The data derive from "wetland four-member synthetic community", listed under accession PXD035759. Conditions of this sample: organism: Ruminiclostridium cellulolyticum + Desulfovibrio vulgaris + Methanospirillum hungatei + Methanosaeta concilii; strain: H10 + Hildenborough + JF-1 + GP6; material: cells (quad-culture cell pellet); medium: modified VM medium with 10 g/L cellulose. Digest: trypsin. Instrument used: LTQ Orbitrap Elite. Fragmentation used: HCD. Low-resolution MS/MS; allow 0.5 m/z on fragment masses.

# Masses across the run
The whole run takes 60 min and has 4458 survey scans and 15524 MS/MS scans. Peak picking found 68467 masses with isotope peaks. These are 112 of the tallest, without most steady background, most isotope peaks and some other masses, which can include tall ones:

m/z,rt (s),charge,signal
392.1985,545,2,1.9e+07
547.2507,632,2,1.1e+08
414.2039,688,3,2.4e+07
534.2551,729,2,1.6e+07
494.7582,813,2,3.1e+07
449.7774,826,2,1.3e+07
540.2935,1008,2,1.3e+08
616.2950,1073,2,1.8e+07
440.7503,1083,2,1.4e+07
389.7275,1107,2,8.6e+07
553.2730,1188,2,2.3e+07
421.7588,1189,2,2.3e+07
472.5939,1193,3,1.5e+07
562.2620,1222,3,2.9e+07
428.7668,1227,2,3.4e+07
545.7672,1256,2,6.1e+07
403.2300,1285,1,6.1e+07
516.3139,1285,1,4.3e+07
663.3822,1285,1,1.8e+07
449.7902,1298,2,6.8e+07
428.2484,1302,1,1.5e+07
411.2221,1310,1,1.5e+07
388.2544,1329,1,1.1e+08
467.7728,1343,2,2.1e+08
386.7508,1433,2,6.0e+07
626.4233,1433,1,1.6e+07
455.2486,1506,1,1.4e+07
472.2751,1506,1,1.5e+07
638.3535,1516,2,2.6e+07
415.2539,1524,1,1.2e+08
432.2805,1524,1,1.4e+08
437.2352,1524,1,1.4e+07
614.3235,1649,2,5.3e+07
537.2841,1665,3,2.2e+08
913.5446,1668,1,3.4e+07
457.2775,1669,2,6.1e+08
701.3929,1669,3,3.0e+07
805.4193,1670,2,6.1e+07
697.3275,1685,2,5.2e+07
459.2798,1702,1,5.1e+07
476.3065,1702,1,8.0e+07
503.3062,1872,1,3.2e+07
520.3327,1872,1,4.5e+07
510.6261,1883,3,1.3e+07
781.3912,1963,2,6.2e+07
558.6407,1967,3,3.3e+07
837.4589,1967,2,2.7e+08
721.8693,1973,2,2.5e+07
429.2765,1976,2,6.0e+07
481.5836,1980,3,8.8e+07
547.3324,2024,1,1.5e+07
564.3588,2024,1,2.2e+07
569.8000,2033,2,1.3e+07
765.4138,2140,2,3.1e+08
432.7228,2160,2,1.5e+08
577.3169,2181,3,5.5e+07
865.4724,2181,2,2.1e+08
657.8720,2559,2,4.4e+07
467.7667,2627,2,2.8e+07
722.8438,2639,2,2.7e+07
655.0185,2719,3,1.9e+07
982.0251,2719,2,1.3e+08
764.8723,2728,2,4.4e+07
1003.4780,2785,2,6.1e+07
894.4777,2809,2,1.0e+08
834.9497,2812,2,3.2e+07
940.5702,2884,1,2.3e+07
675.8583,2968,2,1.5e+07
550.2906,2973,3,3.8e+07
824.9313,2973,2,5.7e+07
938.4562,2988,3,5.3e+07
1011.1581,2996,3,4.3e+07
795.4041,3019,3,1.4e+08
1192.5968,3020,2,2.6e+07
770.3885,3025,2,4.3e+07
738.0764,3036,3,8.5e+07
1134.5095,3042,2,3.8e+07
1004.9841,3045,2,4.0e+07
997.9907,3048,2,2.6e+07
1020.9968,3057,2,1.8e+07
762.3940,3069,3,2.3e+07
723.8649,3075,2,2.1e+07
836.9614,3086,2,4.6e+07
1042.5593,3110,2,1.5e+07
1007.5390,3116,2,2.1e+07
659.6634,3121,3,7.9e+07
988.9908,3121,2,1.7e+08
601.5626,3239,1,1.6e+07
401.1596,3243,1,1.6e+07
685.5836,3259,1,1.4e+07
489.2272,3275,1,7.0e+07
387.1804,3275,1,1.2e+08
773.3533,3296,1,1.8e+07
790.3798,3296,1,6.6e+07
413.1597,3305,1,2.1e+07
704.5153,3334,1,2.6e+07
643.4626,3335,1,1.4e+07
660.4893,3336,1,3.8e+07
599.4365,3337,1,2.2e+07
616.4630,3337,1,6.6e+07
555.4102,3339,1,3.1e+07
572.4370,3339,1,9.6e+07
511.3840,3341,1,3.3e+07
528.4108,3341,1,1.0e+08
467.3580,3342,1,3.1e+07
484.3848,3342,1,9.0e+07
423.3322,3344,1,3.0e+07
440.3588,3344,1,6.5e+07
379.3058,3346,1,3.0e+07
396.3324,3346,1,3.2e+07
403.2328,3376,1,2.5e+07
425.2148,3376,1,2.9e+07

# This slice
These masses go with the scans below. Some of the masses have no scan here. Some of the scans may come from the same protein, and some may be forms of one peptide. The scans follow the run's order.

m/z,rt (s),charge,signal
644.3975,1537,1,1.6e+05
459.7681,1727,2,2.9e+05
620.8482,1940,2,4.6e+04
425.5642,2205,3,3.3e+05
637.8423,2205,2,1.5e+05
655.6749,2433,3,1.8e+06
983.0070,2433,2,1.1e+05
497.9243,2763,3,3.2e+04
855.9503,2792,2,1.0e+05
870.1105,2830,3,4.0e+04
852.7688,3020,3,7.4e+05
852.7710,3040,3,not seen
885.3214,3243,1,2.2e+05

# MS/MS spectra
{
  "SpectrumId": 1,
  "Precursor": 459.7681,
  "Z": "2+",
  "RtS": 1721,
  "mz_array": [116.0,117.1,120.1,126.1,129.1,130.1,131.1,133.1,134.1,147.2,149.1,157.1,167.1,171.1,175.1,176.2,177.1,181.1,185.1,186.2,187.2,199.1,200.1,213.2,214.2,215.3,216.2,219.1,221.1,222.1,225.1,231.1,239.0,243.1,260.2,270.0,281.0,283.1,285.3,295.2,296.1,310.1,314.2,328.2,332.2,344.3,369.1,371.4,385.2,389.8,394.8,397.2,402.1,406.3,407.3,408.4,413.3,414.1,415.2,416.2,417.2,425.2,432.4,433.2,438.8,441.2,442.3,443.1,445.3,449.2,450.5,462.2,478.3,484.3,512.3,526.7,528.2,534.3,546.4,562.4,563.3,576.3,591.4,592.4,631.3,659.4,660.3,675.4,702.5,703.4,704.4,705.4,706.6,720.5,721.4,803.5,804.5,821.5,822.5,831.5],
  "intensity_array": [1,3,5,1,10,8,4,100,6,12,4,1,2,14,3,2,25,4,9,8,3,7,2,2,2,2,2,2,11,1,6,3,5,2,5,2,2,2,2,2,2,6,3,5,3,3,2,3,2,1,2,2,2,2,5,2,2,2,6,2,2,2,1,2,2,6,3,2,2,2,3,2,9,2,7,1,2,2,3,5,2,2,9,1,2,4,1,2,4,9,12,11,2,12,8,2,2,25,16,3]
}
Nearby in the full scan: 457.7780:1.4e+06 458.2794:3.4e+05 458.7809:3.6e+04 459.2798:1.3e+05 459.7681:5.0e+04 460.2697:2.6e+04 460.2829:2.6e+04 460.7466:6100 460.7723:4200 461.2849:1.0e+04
Peptide: PTEIAFIK, 0.99
Peak identities:
imm(F): 120.1
y1-H2O+: 129.1
y1+: 147.2
a2+: 171.1
b2-H2O+: 181.1
b2+: 199.1
y2+: 260.2
b3-H2O+: 310.1
b3+: 328.2
y3+: 407.3
y3+ 13C: 408.4
a4+: 413.3
b4+: 441.2
y4+: 478.3
b5+: 512.3
y5+: 591.4
y5+ 13C: 592.4
a6+: 631.3
b6+: 659.4
b6+ 13C: 660.3
y6-H2O+: 702.5
y6-NH3+: 703.4
y6+: 720.5
y7-H2O+: 803.5
y7+: 821.5
y7+ 13C: 822.5

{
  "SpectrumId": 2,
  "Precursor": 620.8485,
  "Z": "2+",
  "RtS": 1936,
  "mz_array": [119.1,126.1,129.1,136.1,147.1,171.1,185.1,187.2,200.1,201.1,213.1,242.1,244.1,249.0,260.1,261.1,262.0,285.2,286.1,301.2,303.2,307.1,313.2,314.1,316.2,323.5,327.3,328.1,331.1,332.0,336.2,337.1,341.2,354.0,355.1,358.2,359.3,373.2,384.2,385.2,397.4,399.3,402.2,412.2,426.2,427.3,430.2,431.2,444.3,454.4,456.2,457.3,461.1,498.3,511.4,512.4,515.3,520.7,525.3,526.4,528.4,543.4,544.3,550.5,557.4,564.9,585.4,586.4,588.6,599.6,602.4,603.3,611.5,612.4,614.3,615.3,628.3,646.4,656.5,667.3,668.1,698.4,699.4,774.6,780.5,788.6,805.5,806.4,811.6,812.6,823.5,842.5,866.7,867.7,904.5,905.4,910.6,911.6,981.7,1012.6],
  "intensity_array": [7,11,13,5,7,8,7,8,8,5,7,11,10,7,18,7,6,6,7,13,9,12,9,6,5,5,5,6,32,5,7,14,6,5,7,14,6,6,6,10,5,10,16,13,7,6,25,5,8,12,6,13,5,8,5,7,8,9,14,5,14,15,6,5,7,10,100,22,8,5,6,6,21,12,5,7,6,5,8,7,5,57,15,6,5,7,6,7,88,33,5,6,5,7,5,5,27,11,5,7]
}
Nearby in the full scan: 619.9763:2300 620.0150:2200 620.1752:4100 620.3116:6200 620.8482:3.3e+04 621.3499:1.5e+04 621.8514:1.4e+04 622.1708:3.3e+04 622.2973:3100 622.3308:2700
Peptide: GSDAVLLGAVGGPK, 0.99
Peak identities:
y1-H2O+: 129.1
y1+: 147.1
b3-H2O+: 242.1
y2+: 244.1
b3+: 260.1
y3+: 301.2
a4+: 303.2
b4-H2O+: 313.2
b4+: 331.1
y4-NH3+: 341.2
y4+: 358.2
a5+: 402.2
b5-H2O+: 412.2
b5+: 430.2
b5+ 13C: 431.2
y5+: 457.3
a6+: 515.3
b6-H2O+: 525.3
b6-H2O+ 13C: 526.4
y6+: 528.4
b6+: 543.4
b6+ 13C: 544.3
y7+: 585.4
y7+ 13C: 586.4
b7+: 656.5
y8+: 698.4
y8+ 13C: 699.4
y9+: 811.6
y9+ 13C: 812.6
y10+: 910.6
y10+ 13C: 911.6

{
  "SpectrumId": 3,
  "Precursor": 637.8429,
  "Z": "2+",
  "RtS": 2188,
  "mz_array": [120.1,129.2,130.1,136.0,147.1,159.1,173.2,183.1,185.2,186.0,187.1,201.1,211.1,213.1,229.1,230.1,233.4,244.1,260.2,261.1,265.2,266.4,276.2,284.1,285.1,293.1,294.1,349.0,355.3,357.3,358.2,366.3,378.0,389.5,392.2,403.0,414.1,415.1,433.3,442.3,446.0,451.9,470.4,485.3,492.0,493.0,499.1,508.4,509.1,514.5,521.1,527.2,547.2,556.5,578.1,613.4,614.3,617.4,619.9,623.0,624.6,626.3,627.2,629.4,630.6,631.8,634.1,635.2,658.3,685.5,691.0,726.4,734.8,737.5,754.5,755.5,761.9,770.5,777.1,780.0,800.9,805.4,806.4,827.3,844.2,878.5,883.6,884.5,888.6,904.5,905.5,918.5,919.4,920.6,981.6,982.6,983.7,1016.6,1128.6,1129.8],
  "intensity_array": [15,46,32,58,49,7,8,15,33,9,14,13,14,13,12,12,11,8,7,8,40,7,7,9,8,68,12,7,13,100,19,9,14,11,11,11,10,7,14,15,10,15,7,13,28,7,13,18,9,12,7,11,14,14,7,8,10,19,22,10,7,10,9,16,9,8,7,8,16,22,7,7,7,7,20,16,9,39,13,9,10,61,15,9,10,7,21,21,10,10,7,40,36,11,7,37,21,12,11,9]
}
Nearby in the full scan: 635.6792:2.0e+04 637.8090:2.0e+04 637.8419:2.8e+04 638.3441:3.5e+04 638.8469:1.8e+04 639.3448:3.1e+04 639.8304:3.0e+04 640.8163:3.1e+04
Peptide: YEVEHFIPIK, 0.99
Peak identities:
imm(F): 120.1
y1-H2O+: 129.2
y1+: 147.1
y2+: 260.2
a2+: 265.2
b2+: 293.1
y3+: 357.3
y3+ 13C: 358.2
b3+: 392.2
y7++: 442.3
y4+: 470.4
y8++: 492.0
y9++: 556.5
y5+: 617.4
b5+: 658.3
y6-NH3+: 737.5
y6+: 754.5
b6+: 805.4
b6+ 13C: 806.4
y7+: 883.6
b7+: 918.5
y8+: 982.6
y8+ 13C: 983.7
b9+: 1128.6

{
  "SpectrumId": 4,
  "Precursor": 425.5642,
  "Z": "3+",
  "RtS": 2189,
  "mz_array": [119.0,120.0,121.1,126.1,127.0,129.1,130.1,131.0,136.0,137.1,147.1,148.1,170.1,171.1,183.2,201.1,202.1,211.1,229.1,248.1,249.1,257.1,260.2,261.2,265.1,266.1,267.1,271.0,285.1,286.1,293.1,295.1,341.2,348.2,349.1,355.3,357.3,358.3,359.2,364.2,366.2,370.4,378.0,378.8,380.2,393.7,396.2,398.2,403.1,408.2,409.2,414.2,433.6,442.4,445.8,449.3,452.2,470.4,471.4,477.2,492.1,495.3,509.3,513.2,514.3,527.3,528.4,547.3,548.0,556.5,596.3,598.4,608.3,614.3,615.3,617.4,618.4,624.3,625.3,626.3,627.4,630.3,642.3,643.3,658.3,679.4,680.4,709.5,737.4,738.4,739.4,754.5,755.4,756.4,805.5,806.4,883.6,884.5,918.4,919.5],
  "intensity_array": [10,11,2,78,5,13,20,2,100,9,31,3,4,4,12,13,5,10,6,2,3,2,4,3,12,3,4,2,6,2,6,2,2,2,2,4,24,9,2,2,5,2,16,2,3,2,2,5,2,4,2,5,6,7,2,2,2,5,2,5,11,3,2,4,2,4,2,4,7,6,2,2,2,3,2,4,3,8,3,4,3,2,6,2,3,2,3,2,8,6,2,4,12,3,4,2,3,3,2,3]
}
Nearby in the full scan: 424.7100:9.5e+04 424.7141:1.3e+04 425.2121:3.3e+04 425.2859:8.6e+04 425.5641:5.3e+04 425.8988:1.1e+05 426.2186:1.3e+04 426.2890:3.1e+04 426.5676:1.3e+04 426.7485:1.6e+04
The same neutral mass as scan 3, in a different charge state and at about the same time. Shared peaks include that scan's y1+, y2+, y3+, y4+, y5+, y6+, y7+ and y8++.
Peptide: YEVEHFIPIK, 0.99
Peak identities:
imm(F): 120.0
y1-H2O+: 129.1
y1-NH3+: 130.1
imm(Y): 136.0
y1+: 147.1
y2+: 260.2
a2+: 265.1
b2+: 293.1
y3+: 357.3
y6++: 378.0
y4+: 470.4
y8++: 492.1
y5+: 617.4
b5+: 658.3
y6-NH3+: 737.4
y6+: 754.5
b6+: 805.5
b6+ 13C: 806.4
y7+: 883.6

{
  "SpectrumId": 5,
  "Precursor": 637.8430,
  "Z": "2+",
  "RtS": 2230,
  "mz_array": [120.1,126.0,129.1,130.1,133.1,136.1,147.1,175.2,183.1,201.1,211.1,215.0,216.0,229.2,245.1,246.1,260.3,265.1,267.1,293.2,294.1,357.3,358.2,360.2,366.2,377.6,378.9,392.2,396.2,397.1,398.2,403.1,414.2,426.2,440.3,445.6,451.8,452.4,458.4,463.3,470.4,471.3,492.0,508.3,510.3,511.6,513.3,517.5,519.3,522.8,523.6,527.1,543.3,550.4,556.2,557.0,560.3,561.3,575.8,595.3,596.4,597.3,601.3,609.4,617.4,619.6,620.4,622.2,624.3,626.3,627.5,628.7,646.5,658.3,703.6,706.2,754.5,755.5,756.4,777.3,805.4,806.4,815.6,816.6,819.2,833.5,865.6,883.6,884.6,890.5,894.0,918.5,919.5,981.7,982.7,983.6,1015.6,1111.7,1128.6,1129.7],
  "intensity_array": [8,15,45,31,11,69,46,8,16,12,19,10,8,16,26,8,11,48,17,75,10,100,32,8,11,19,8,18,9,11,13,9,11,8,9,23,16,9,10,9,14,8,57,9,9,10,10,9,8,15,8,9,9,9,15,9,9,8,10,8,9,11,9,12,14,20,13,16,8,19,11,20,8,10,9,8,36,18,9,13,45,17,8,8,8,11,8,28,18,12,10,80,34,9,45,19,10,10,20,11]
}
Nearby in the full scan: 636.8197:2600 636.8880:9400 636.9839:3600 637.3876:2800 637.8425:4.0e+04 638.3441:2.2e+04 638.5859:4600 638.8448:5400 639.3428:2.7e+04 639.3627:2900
The same precursor as scan 3. The peaks in common include that scan's y2+, y3+, y4+, y5+, y6+, y7+, y8+ and y8++.
Peptide: YEVEHFIPIK, 0.99
Peak identities:
imm(F): 120.1
y1-H2O+: 129.1
y1+: 147.1
y2+: 260.3
a2+: 265.1
b2+: 293.2
y3+: 357.3
y3+ 13C: 358.2
b3+: 392.2
y4+: 470.4
y8++: 492.0
y5+: 617.4
b5+: 658.3
y6+: 754.5
y6+ 13C: 755.5
b6+: 805.4
b6+ 13C: 806.4
y7+: 883.6
y7+ 13C: 884.6
b7+: 918.5
b7+ 13C: 919.5
y8+: 982.7
y8+ 13C: 983.6
b8+: 1015.6
y9+: 1111.7
b9+: 1128.6
b9+ 13C: 1129.7

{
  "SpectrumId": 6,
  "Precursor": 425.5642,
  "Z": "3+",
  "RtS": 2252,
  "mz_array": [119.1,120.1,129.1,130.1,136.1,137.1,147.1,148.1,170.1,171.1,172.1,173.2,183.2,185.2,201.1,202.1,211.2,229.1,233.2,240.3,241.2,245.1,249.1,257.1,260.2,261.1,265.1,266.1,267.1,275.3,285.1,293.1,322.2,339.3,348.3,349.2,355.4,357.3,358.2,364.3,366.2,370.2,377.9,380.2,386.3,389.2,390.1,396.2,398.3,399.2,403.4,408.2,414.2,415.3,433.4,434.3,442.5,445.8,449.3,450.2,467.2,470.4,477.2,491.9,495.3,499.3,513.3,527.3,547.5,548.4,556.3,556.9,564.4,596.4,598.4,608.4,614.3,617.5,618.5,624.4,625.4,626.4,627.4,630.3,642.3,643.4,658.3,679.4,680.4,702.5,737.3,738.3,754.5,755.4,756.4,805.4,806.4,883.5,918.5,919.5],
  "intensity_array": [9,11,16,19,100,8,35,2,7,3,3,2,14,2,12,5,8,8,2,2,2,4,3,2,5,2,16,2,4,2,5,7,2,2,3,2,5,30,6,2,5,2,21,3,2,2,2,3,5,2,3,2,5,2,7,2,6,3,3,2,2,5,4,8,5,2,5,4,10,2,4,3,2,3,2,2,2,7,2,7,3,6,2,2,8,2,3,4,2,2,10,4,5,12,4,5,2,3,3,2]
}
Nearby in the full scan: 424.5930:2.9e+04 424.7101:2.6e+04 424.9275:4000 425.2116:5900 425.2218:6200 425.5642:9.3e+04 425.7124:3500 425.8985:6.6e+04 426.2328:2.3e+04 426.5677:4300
Same precursor as scan 4. The peaks in common include that scan's y2+, y3+, y4+, y5+, y6+, y6++, y7+ and y8++.
Peptide: YEVEHFIPIK, 0.99
Peak identities:
imm(F): 120.1
y1-H2O+: 129.1
y1-NH3+: 130.1
imm(Y): 136.1
y1+: 147.1
y2+: 260.2
a2+: 265.1
b2+: 293.1
y3+: 357.3
y3+ 13C: 358.2
y6++: 377.9
y4+: 470.4
y8++: 491.9
y9-H2O++: 547.5
y5+: 617.5
y5+ 13C: 618.5
b5+: 658.3
y6+: 754.5
b6+: 805.4
b6+ 13C: 806.4
y7+: 883.5
b7+: 918.5
b7+ 13C: 919.5

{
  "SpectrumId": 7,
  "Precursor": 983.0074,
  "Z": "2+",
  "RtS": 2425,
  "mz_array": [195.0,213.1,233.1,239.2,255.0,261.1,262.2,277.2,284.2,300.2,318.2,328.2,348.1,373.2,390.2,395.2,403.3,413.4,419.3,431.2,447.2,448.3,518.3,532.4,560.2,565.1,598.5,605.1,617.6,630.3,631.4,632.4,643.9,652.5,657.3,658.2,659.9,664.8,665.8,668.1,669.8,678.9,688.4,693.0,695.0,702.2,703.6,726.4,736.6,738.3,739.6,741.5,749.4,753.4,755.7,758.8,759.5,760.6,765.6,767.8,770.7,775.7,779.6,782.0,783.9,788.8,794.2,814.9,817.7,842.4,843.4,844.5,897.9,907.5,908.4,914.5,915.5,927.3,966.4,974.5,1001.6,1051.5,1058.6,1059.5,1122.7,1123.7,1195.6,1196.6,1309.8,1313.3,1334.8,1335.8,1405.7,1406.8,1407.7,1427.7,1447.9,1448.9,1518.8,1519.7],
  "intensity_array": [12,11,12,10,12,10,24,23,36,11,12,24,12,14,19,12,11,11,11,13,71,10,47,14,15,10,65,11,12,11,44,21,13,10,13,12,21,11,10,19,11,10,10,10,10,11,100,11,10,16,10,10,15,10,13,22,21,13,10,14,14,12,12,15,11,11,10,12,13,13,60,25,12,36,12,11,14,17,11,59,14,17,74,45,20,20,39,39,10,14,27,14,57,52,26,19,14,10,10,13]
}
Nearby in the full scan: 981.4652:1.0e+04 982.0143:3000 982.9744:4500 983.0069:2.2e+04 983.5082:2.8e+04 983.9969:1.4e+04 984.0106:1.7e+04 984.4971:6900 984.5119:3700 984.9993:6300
Peptide: LGLFEPIHGSAPDIAGQDK, 0.99
Peak identities:
y2+: 262.2
b3+: 284.2
y3-NH3+: 373.2
y3+: 390.2
a4+: 403.3
b4-H2O+: 413.4
b4+: 431.2
y4+: 447.2
y4+ 13C: 448.3
y5+: 518.3
a5+: 532.4
b5+: 560.2
y12++: 598.5
y6+: 631.4
y6+ 13C: 632.4
b6+: 657.3
y14++: 703.6
y8+: 843.4
y8+ 13C: 844.5
y17++: 897.9
b8+: 907.5
b8+ 13C: 908.4
y9+: 914.5
y10+: 1001.6
b10+: 1051.5
y11+: 1058.6
y11+ 13C: 1059.5
b11+: 1122.7
y12+: 1195.6
b13+: 1334.8
b13+ 13C: 1335.8
y14+: 1405.7
y14+ 13C: 1406.8
b14+: 1447.9
b14+ 13C: 1448.9
b15+: 1518.8

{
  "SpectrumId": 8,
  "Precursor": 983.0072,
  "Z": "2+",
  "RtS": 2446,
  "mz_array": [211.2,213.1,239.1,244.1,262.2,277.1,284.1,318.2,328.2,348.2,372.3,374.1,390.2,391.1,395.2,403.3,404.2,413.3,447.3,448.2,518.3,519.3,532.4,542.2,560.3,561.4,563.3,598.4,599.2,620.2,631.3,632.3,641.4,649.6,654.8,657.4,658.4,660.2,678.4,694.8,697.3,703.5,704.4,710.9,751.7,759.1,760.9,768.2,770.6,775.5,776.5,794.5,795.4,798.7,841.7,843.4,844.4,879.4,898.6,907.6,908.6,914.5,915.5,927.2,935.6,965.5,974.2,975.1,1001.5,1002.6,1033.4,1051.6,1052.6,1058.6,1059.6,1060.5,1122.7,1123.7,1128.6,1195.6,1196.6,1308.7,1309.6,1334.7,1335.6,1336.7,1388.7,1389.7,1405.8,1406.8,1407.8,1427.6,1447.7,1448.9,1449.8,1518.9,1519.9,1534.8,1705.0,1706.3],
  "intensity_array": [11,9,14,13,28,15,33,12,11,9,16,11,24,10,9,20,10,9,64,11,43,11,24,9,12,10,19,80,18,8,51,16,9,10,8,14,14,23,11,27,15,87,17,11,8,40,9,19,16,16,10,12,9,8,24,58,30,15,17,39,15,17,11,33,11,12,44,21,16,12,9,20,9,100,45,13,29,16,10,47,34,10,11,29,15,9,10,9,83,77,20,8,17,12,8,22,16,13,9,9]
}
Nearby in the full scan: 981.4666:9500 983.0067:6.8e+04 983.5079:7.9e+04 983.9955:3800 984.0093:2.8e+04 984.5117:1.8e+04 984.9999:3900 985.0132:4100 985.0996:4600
The same precursor as scan 7 and at about the same time. The peaks in common include scan 7's y8+, y9+, y10+, y11+, y12+, y12++, y14+ and y14++.
Peptide: LGLFEPIHGSAPDIAGQDK, 0.99
Peak identities:
y2-H2O+: 244.1
y2+: 262.2
b3+: 284.1
y3-H2O+: 372.3
y3+: 390.2
a4+: 403.3
b4-H2O+: 413.3
y4+: 447.3
y4+ 13C: 448.2
y5+: 518.3
y5+ 13C: 519.3
a5+: 532.4
b5+: 560.3
y12++: 598.4
y6+: 631.3
y6+ 13C: 632.3
b6+: 657.4
y14++: 703.5
y15++: 768.2
b7+: 770.6
y8+: 843.4
y8+ 13C: 844.4
b8+: 907.6
b8+ 13C: 908.6
y9+: 914.5
y9+ 13C: 915.5
p-H2O++: 974.2
y10+: 1001.5
y10+ 13C: 1002.6
b10+: 1051.6
b10+ 13C: 1052.6
y11+: 1058.6
y11+ 13C: 1059.6
b11+: 1122.7
b11+ 13C: 1123.7
y12+: 1195.6
y12+ 13C: 1196.6
y13+: 1308.7
b13+: 1334.7
b13+ 13C: 1335.6
y14-NH3+: 1388.7
y14-NH3+ 13C: 1389.7
y14+: 1405.8
y14+ 13C: 1406.8
b14+: 1447.7
b14+ 13C: 1448.9
b15+: 1518.9
b15+ 13C: 1519.9
y15+: 1534.8

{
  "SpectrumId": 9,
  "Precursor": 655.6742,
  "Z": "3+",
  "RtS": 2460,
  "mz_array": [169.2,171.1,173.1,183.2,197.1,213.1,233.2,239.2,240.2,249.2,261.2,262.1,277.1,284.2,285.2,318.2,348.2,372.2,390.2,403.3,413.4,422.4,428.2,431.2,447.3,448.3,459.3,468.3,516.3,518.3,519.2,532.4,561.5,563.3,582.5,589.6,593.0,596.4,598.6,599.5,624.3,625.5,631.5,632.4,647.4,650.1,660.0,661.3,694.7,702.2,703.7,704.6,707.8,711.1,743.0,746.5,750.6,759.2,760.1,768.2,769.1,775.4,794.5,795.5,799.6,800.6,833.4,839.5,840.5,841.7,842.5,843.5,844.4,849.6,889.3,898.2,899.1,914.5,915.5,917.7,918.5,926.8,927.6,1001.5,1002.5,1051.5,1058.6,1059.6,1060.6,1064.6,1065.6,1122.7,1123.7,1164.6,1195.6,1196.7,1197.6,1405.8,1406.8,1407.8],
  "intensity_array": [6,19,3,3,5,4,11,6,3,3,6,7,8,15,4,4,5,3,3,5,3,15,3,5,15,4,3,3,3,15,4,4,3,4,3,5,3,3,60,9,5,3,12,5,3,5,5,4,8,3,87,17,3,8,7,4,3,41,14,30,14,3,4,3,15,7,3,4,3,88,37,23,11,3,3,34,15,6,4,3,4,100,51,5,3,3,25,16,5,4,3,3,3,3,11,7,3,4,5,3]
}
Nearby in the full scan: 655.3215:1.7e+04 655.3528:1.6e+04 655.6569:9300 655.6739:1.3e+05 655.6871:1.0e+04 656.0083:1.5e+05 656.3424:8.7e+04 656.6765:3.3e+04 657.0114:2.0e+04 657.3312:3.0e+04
Same neutral mass as scan 7, in a different charge state. The peaks in common include scan 7's y9+, y10+, y11+, y12+, y12++, y14+, y14++ and y17++.
Peptide: LGLFEPIHGSAPDIAGQDK, 0.99
Peak identities:
b2+: 171.1
y2+: 262.1
b3+: 284.2
y3+: 390.2
y8++: 422.4
b4+: 431.2
y4+: 447.3
y4+ 13C: 448.3
y5+: 518.3
y5+ 13C: 519.2
y12++: 598.6
y6+: 631.5
y6+ 13C: 632.4
y14++: 703.7
y7+: 746.5
y15++: 768.2
y16++: 841.7
y8+: 843.5
y8+ 13C: 844.4
y17++: 898.2
y9+: 914.5
y9+ 13C: 915.5
y18++: 926.8
y10+: 1001.5
y10+ 13C: 1002.5
b10+: 1051.5
y11+: 1058.6
y11+ 13C: 1059.6
b11+: 1122.7
b11+ 13C: 1123.7
y12+: 1195.6
y12+ 13C: 1196.7
y14+: 1405.8

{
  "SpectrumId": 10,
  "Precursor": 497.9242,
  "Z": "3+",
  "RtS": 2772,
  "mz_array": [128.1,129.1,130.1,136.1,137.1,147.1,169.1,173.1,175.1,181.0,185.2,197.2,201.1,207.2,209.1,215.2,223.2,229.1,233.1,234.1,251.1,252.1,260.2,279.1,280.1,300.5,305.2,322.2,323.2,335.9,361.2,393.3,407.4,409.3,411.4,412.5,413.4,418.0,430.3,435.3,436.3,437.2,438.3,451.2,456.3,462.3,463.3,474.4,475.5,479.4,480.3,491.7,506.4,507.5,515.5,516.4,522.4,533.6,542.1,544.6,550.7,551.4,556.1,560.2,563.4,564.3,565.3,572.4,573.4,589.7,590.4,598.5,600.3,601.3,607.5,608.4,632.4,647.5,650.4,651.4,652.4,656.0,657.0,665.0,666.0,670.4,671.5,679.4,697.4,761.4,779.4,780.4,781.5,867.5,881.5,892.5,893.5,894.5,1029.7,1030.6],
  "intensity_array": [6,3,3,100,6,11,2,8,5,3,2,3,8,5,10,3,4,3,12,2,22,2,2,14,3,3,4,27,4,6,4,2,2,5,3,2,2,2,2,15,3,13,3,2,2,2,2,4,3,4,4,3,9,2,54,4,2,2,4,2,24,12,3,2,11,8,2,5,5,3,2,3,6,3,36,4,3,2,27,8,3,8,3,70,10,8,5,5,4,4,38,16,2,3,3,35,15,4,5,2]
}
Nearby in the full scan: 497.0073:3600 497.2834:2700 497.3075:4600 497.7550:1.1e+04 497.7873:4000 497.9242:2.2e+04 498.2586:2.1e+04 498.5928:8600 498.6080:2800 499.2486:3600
Peptide: YDLAHIESGAIFR, 0.99
Peak identities:
imm(Y): 136.1
y1+: 175.1
a2+: 251.1
b2+: 279.1
y2+: 322.2
y3+: 435.3
y3+ 13C: 436.3
b4+: 463.3
y4+: 506.4
y4+ 13C: 507.5
y9++: 515.5
y10++: 550.7
y5+: 563.4
b5+: 600.3
b5+ 13C: 601.3
y11++: 607.5
y6+: 650.4
y6+ 13C: 651.4
y12++: 665.0
y7+: 779.4
y7+ 13C: 780.4
y8+: 892.5
y8+ 13C: 893.5
y9+: 1029.7
y9+ 13C: 1030.6

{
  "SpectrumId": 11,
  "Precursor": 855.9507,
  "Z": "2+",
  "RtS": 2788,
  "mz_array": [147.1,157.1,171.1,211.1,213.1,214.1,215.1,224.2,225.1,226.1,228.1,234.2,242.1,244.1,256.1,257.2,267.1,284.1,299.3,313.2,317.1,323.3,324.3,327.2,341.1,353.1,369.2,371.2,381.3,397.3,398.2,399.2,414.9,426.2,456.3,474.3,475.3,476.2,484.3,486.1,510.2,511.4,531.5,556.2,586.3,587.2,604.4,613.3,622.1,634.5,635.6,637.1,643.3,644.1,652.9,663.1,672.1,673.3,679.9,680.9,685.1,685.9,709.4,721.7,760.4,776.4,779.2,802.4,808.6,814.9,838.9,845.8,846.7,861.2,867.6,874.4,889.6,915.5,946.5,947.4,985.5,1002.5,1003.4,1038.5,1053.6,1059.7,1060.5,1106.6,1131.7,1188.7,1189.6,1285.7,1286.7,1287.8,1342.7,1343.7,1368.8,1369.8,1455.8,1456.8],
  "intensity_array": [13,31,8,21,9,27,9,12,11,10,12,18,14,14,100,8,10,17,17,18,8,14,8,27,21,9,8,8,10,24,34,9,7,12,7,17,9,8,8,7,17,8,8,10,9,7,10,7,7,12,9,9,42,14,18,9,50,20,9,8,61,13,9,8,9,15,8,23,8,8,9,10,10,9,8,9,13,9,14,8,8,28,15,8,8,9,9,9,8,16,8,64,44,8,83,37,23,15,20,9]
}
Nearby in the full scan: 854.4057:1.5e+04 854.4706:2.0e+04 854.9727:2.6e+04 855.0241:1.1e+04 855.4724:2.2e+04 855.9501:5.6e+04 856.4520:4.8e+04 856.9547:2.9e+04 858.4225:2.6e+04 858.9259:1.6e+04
Peptide: GVVLGPGESLEYIYSK, 0.99
Peak identities:
y1+: 147.1
b2+: 157.1
a3+: 228.1
y2+: 234.2
b3+: 256.1
b4+: 369.2
y3+: 397.3
a5+: 398.2
b5+: 426.2
y4+: 510.2
y11++: 643.3
y12++: 672.1
y5+: 673.3
b8+: 709.4
y6+: 802.4
y7+: 915.5
y8-NH3+: 985.5
y8+: 1002.5
y8+ 13C: 1003.4
b11+: 1038.5
y9+: 1131.7
y10+: 1188.7
y10+ 13C: 1189.6
y11+: 1285.7
y11+ 13C: 1286.7
y12+: 1342.7
y12+ 13C: 1343.7
y13+: 1455.8
y13+ 13C: 1456.8

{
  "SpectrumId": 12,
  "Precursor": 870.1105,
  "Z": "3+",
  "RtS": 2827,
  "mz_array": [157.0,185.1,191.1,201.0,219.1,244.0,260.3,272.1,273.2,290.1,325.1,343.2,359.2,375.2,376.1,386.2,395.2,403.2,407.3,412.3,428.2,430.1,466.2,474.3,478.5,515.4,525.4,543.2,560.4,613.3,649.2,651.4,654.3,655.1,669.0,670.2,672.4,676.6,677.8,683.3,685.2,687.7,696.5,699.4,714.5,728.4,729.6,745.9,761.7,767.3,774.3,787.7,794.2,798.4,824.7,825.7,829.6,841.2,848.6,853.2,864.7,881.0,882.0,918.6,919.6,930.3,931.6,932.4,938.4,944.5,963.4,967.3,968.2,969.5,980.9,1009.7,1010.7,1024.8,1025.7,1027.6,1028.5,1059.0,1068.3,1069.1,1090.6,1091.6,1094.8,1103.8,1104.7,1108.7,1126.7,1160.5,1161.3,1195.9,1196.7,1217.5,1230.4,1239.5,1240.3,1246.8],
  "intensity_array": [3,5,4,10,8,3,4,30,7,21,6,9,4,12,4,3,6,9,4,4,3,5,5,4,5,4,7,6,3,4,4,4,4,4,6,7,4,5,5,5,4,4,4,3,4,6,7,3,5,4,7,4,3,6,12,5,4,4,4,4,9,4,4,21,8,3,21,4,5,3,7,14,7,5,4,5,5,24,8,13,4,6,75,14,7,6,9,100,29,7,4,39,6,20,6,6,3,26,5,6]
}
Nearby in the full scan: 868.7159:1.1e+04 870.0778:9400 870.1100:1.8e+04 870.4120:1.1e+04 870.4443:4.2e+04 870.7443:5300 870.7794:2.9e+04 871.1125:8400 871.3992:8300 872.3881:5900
Compared with scan 1, the neutral mass is about 1689.79 Da heavier. The peaks in common include scan 1's y2+, y3+ and y4+.
Peptide: MSALASDATITGDKGVGDPTEIAFIK, 0.99
Peak identities:
a2+: 191.1
b2-H2O+: 201.0
b2+: 219.1
y2+: 260.3
b3-H2O+: 272.1
b3+: 290.1
a4+: 375.2
b4+: 403.2
y3+: 407.3
b5+: 474.3
y4+: 478.5
y16++: 824.7
y8+: 918.6
y8+ 13C: 919.6
y18++: 931.6
y19++: 967.3
y20++: 1024.8
y21++: 1068.3
y10+: 1090.6
y10+ 13C: 1091.6
y22-H2O++: 1094.8
y22++: 1103.8
y23++: 1160.5
y24++: 1195.9
y25++: 1239.5
y12+: 1246.8

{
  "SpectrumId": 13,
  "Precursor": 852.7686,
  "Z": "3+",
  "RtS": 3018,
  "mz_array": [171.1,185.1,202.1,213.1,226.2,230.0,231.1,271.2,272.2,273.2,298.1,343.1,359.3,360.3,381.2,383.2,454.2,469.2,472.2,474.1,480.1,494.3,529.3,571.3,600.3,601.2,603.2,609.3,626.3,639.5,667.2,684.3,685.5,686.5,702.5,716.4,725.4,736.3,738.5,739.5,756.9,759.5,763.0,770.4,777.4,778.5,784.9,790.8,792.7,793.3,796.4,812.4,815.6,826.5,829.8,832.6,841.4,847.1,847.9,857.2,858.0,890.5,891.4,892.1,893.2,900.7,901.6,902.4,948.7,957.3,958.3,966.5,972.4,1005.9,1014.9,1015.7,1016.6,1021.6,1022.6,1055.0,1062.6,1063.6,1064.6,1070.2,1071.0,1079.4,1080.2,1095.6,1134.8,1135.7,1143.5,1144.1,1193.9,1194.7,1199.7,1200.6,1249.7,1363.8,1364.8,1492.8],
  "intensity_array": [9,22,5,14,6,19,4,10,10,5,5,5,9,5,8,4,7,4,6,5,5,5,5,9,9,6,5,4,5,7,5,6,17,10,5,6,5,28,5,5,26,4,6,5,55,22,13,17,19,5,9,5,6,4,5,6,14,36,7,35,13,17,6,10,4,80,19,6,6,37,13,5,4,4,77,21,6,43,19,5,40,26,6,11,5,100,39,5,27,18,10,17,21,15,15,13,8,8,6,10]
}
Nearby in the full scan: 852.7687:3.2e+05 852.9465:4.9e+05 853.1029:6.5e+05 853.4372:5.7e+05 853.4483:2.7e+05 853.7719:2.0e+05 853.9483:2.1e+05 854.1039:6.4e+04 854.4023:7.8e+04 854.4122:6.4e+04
Peptide: GLTQEDLSEITGLHPSYIGQIER, 0.99
Peak identities:
b2+: 171.1
b4-NH3+: 383.2
b5+: 529.3
y10++: 600.3
b6-H2O+: 626.3
y12++: 685.5
y13++: 736.3
y14++: 792.7
b15++ or y21+++: 796.4
p-H2O+++: 847.1
y15++: 857.2
y16++: 900.7
y17++: 957.3
y18++: 1014.9
y9+: 1062.6
y9+ 13C: 1063.6
y19++: 1079.4
y20++: 1143.5
y21++: 1193.9
y10+: 1199.7
y10+ 13C: 1200.6

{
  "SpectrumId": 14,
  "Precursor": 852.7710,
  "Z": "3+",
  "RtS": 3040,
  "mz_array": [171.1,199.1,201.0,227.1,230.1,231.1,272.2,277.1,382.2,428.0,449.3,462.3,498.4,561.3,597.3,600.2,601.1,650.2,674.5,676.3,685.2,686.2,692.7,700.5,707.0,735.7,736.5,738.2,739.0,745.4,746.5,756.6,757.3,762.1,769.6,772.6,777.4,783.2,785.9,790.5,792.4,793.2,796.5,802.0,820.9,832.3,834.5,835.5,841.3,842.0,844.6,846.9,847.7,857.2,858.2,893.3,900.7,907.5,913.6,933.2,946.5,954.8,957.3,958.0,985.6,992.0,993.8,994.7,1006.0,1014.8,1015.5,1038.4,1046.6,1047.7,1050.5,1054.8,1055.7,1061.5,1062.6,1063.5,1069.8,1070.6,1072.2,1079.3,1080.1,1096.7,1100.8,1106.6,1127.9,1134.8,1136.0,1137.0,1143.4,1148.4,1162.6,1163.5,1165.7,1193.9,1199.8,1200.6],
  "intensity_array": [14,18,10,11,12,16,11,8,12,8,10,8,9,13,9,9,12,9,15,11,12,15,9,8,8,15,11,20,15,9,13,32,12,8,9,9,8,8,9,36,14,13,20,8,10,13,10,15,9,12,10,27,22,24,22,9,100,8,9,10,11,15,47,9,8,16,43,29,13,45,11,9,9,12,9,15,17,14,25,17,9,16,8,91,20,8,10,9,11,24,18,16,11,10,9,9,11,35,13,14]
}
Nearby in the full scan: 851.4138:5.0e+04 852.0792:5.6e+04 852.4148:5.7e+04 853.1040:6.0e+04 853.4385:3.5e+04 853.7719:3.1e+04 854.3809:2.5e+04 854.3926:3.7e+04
Same precursor as scan 13 and at about the same time. The peaks in common include scan 13's y14++, y15++, y16++, y17++, y18++, y19++, y20++ and y21++.
Peptide: GLTQEDLSEITGLHPSYIGQIER, 0.99
Peak identities:
b2+: 171.1
b3+: 272.2
b7+: 757.3
y14++: 792.4
y15++: 857.2
y16++: 900.7
y17++: 957.3
y18++: 1014.8
y9+: 1062.6
y9+ 13C: 1063.5
y19++: 1079.3
y20++: 1143.4
y21++: 1193.9
y10+: 1199.8

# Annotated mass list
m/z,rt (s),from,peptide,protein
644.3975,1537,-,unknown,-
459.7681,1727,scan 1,PTEIAFIK,"ATPase, P-type (Transporting), HAD superfamily, subfamily IC (B8I629)"
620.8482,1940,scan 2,GSDAVLLGAVGGPK,leuB
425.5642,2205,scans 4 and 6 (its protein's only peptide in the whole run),YEVEHFIPIK,Knr4/Smi1-like domain-containing protein (B8I222) (rests on one peptide)
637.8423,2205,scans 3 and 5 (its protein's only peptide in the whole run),YEVEHFIPIK,Knr4/Smi1-like domain-containing protein (B8I222) (rests on one peptide)
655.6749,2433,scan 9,LGLFEPIHGSAPDIAGQDK,leuB
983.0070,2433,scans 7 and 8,LGLFEPIHGSAPDIAGQDK,leuB
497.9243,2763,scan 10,YDLAHIESGAIFR,adk
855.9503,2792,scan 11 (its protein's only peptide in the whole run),GVVLGPGESLEYIYSK,aroK (rests on one peptide)
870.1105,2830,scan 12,MSALASDATITGDKGVGDPTEIAFIK,"ATPase, P-type (Transporting), HAD superfamily, subfamily IC (B8I629)"
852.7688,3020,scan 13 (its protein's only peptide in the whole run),GLTQEDLSEITGLHPSYIGQIER,"Transcriptional regulator, XRE family (B8I3W9) (rests on one peptide)"
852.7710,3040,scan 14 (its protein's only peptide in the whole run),GLTQEDLSEITGLHPSYIGQIER,"Transcriptional regulator, XRE family (B8I3W9) (rests on one peptide)"
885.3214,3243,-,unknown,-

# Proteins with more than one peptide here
- Scans 1 and 12: 2 peptides of ATPase, P-type (Transporting), HAD superfamily, subfamily IC (Ccel_2465, B8I629). These scans cover residues 366-391 of its 869 residues.
- Scans 2, 7, 8 and 9: 2 peptides of 3-isopropylmalate dehydrogenase (leuB, B8I4G2). These scans cover residues 65-78 and 273-291 of its 356 residues.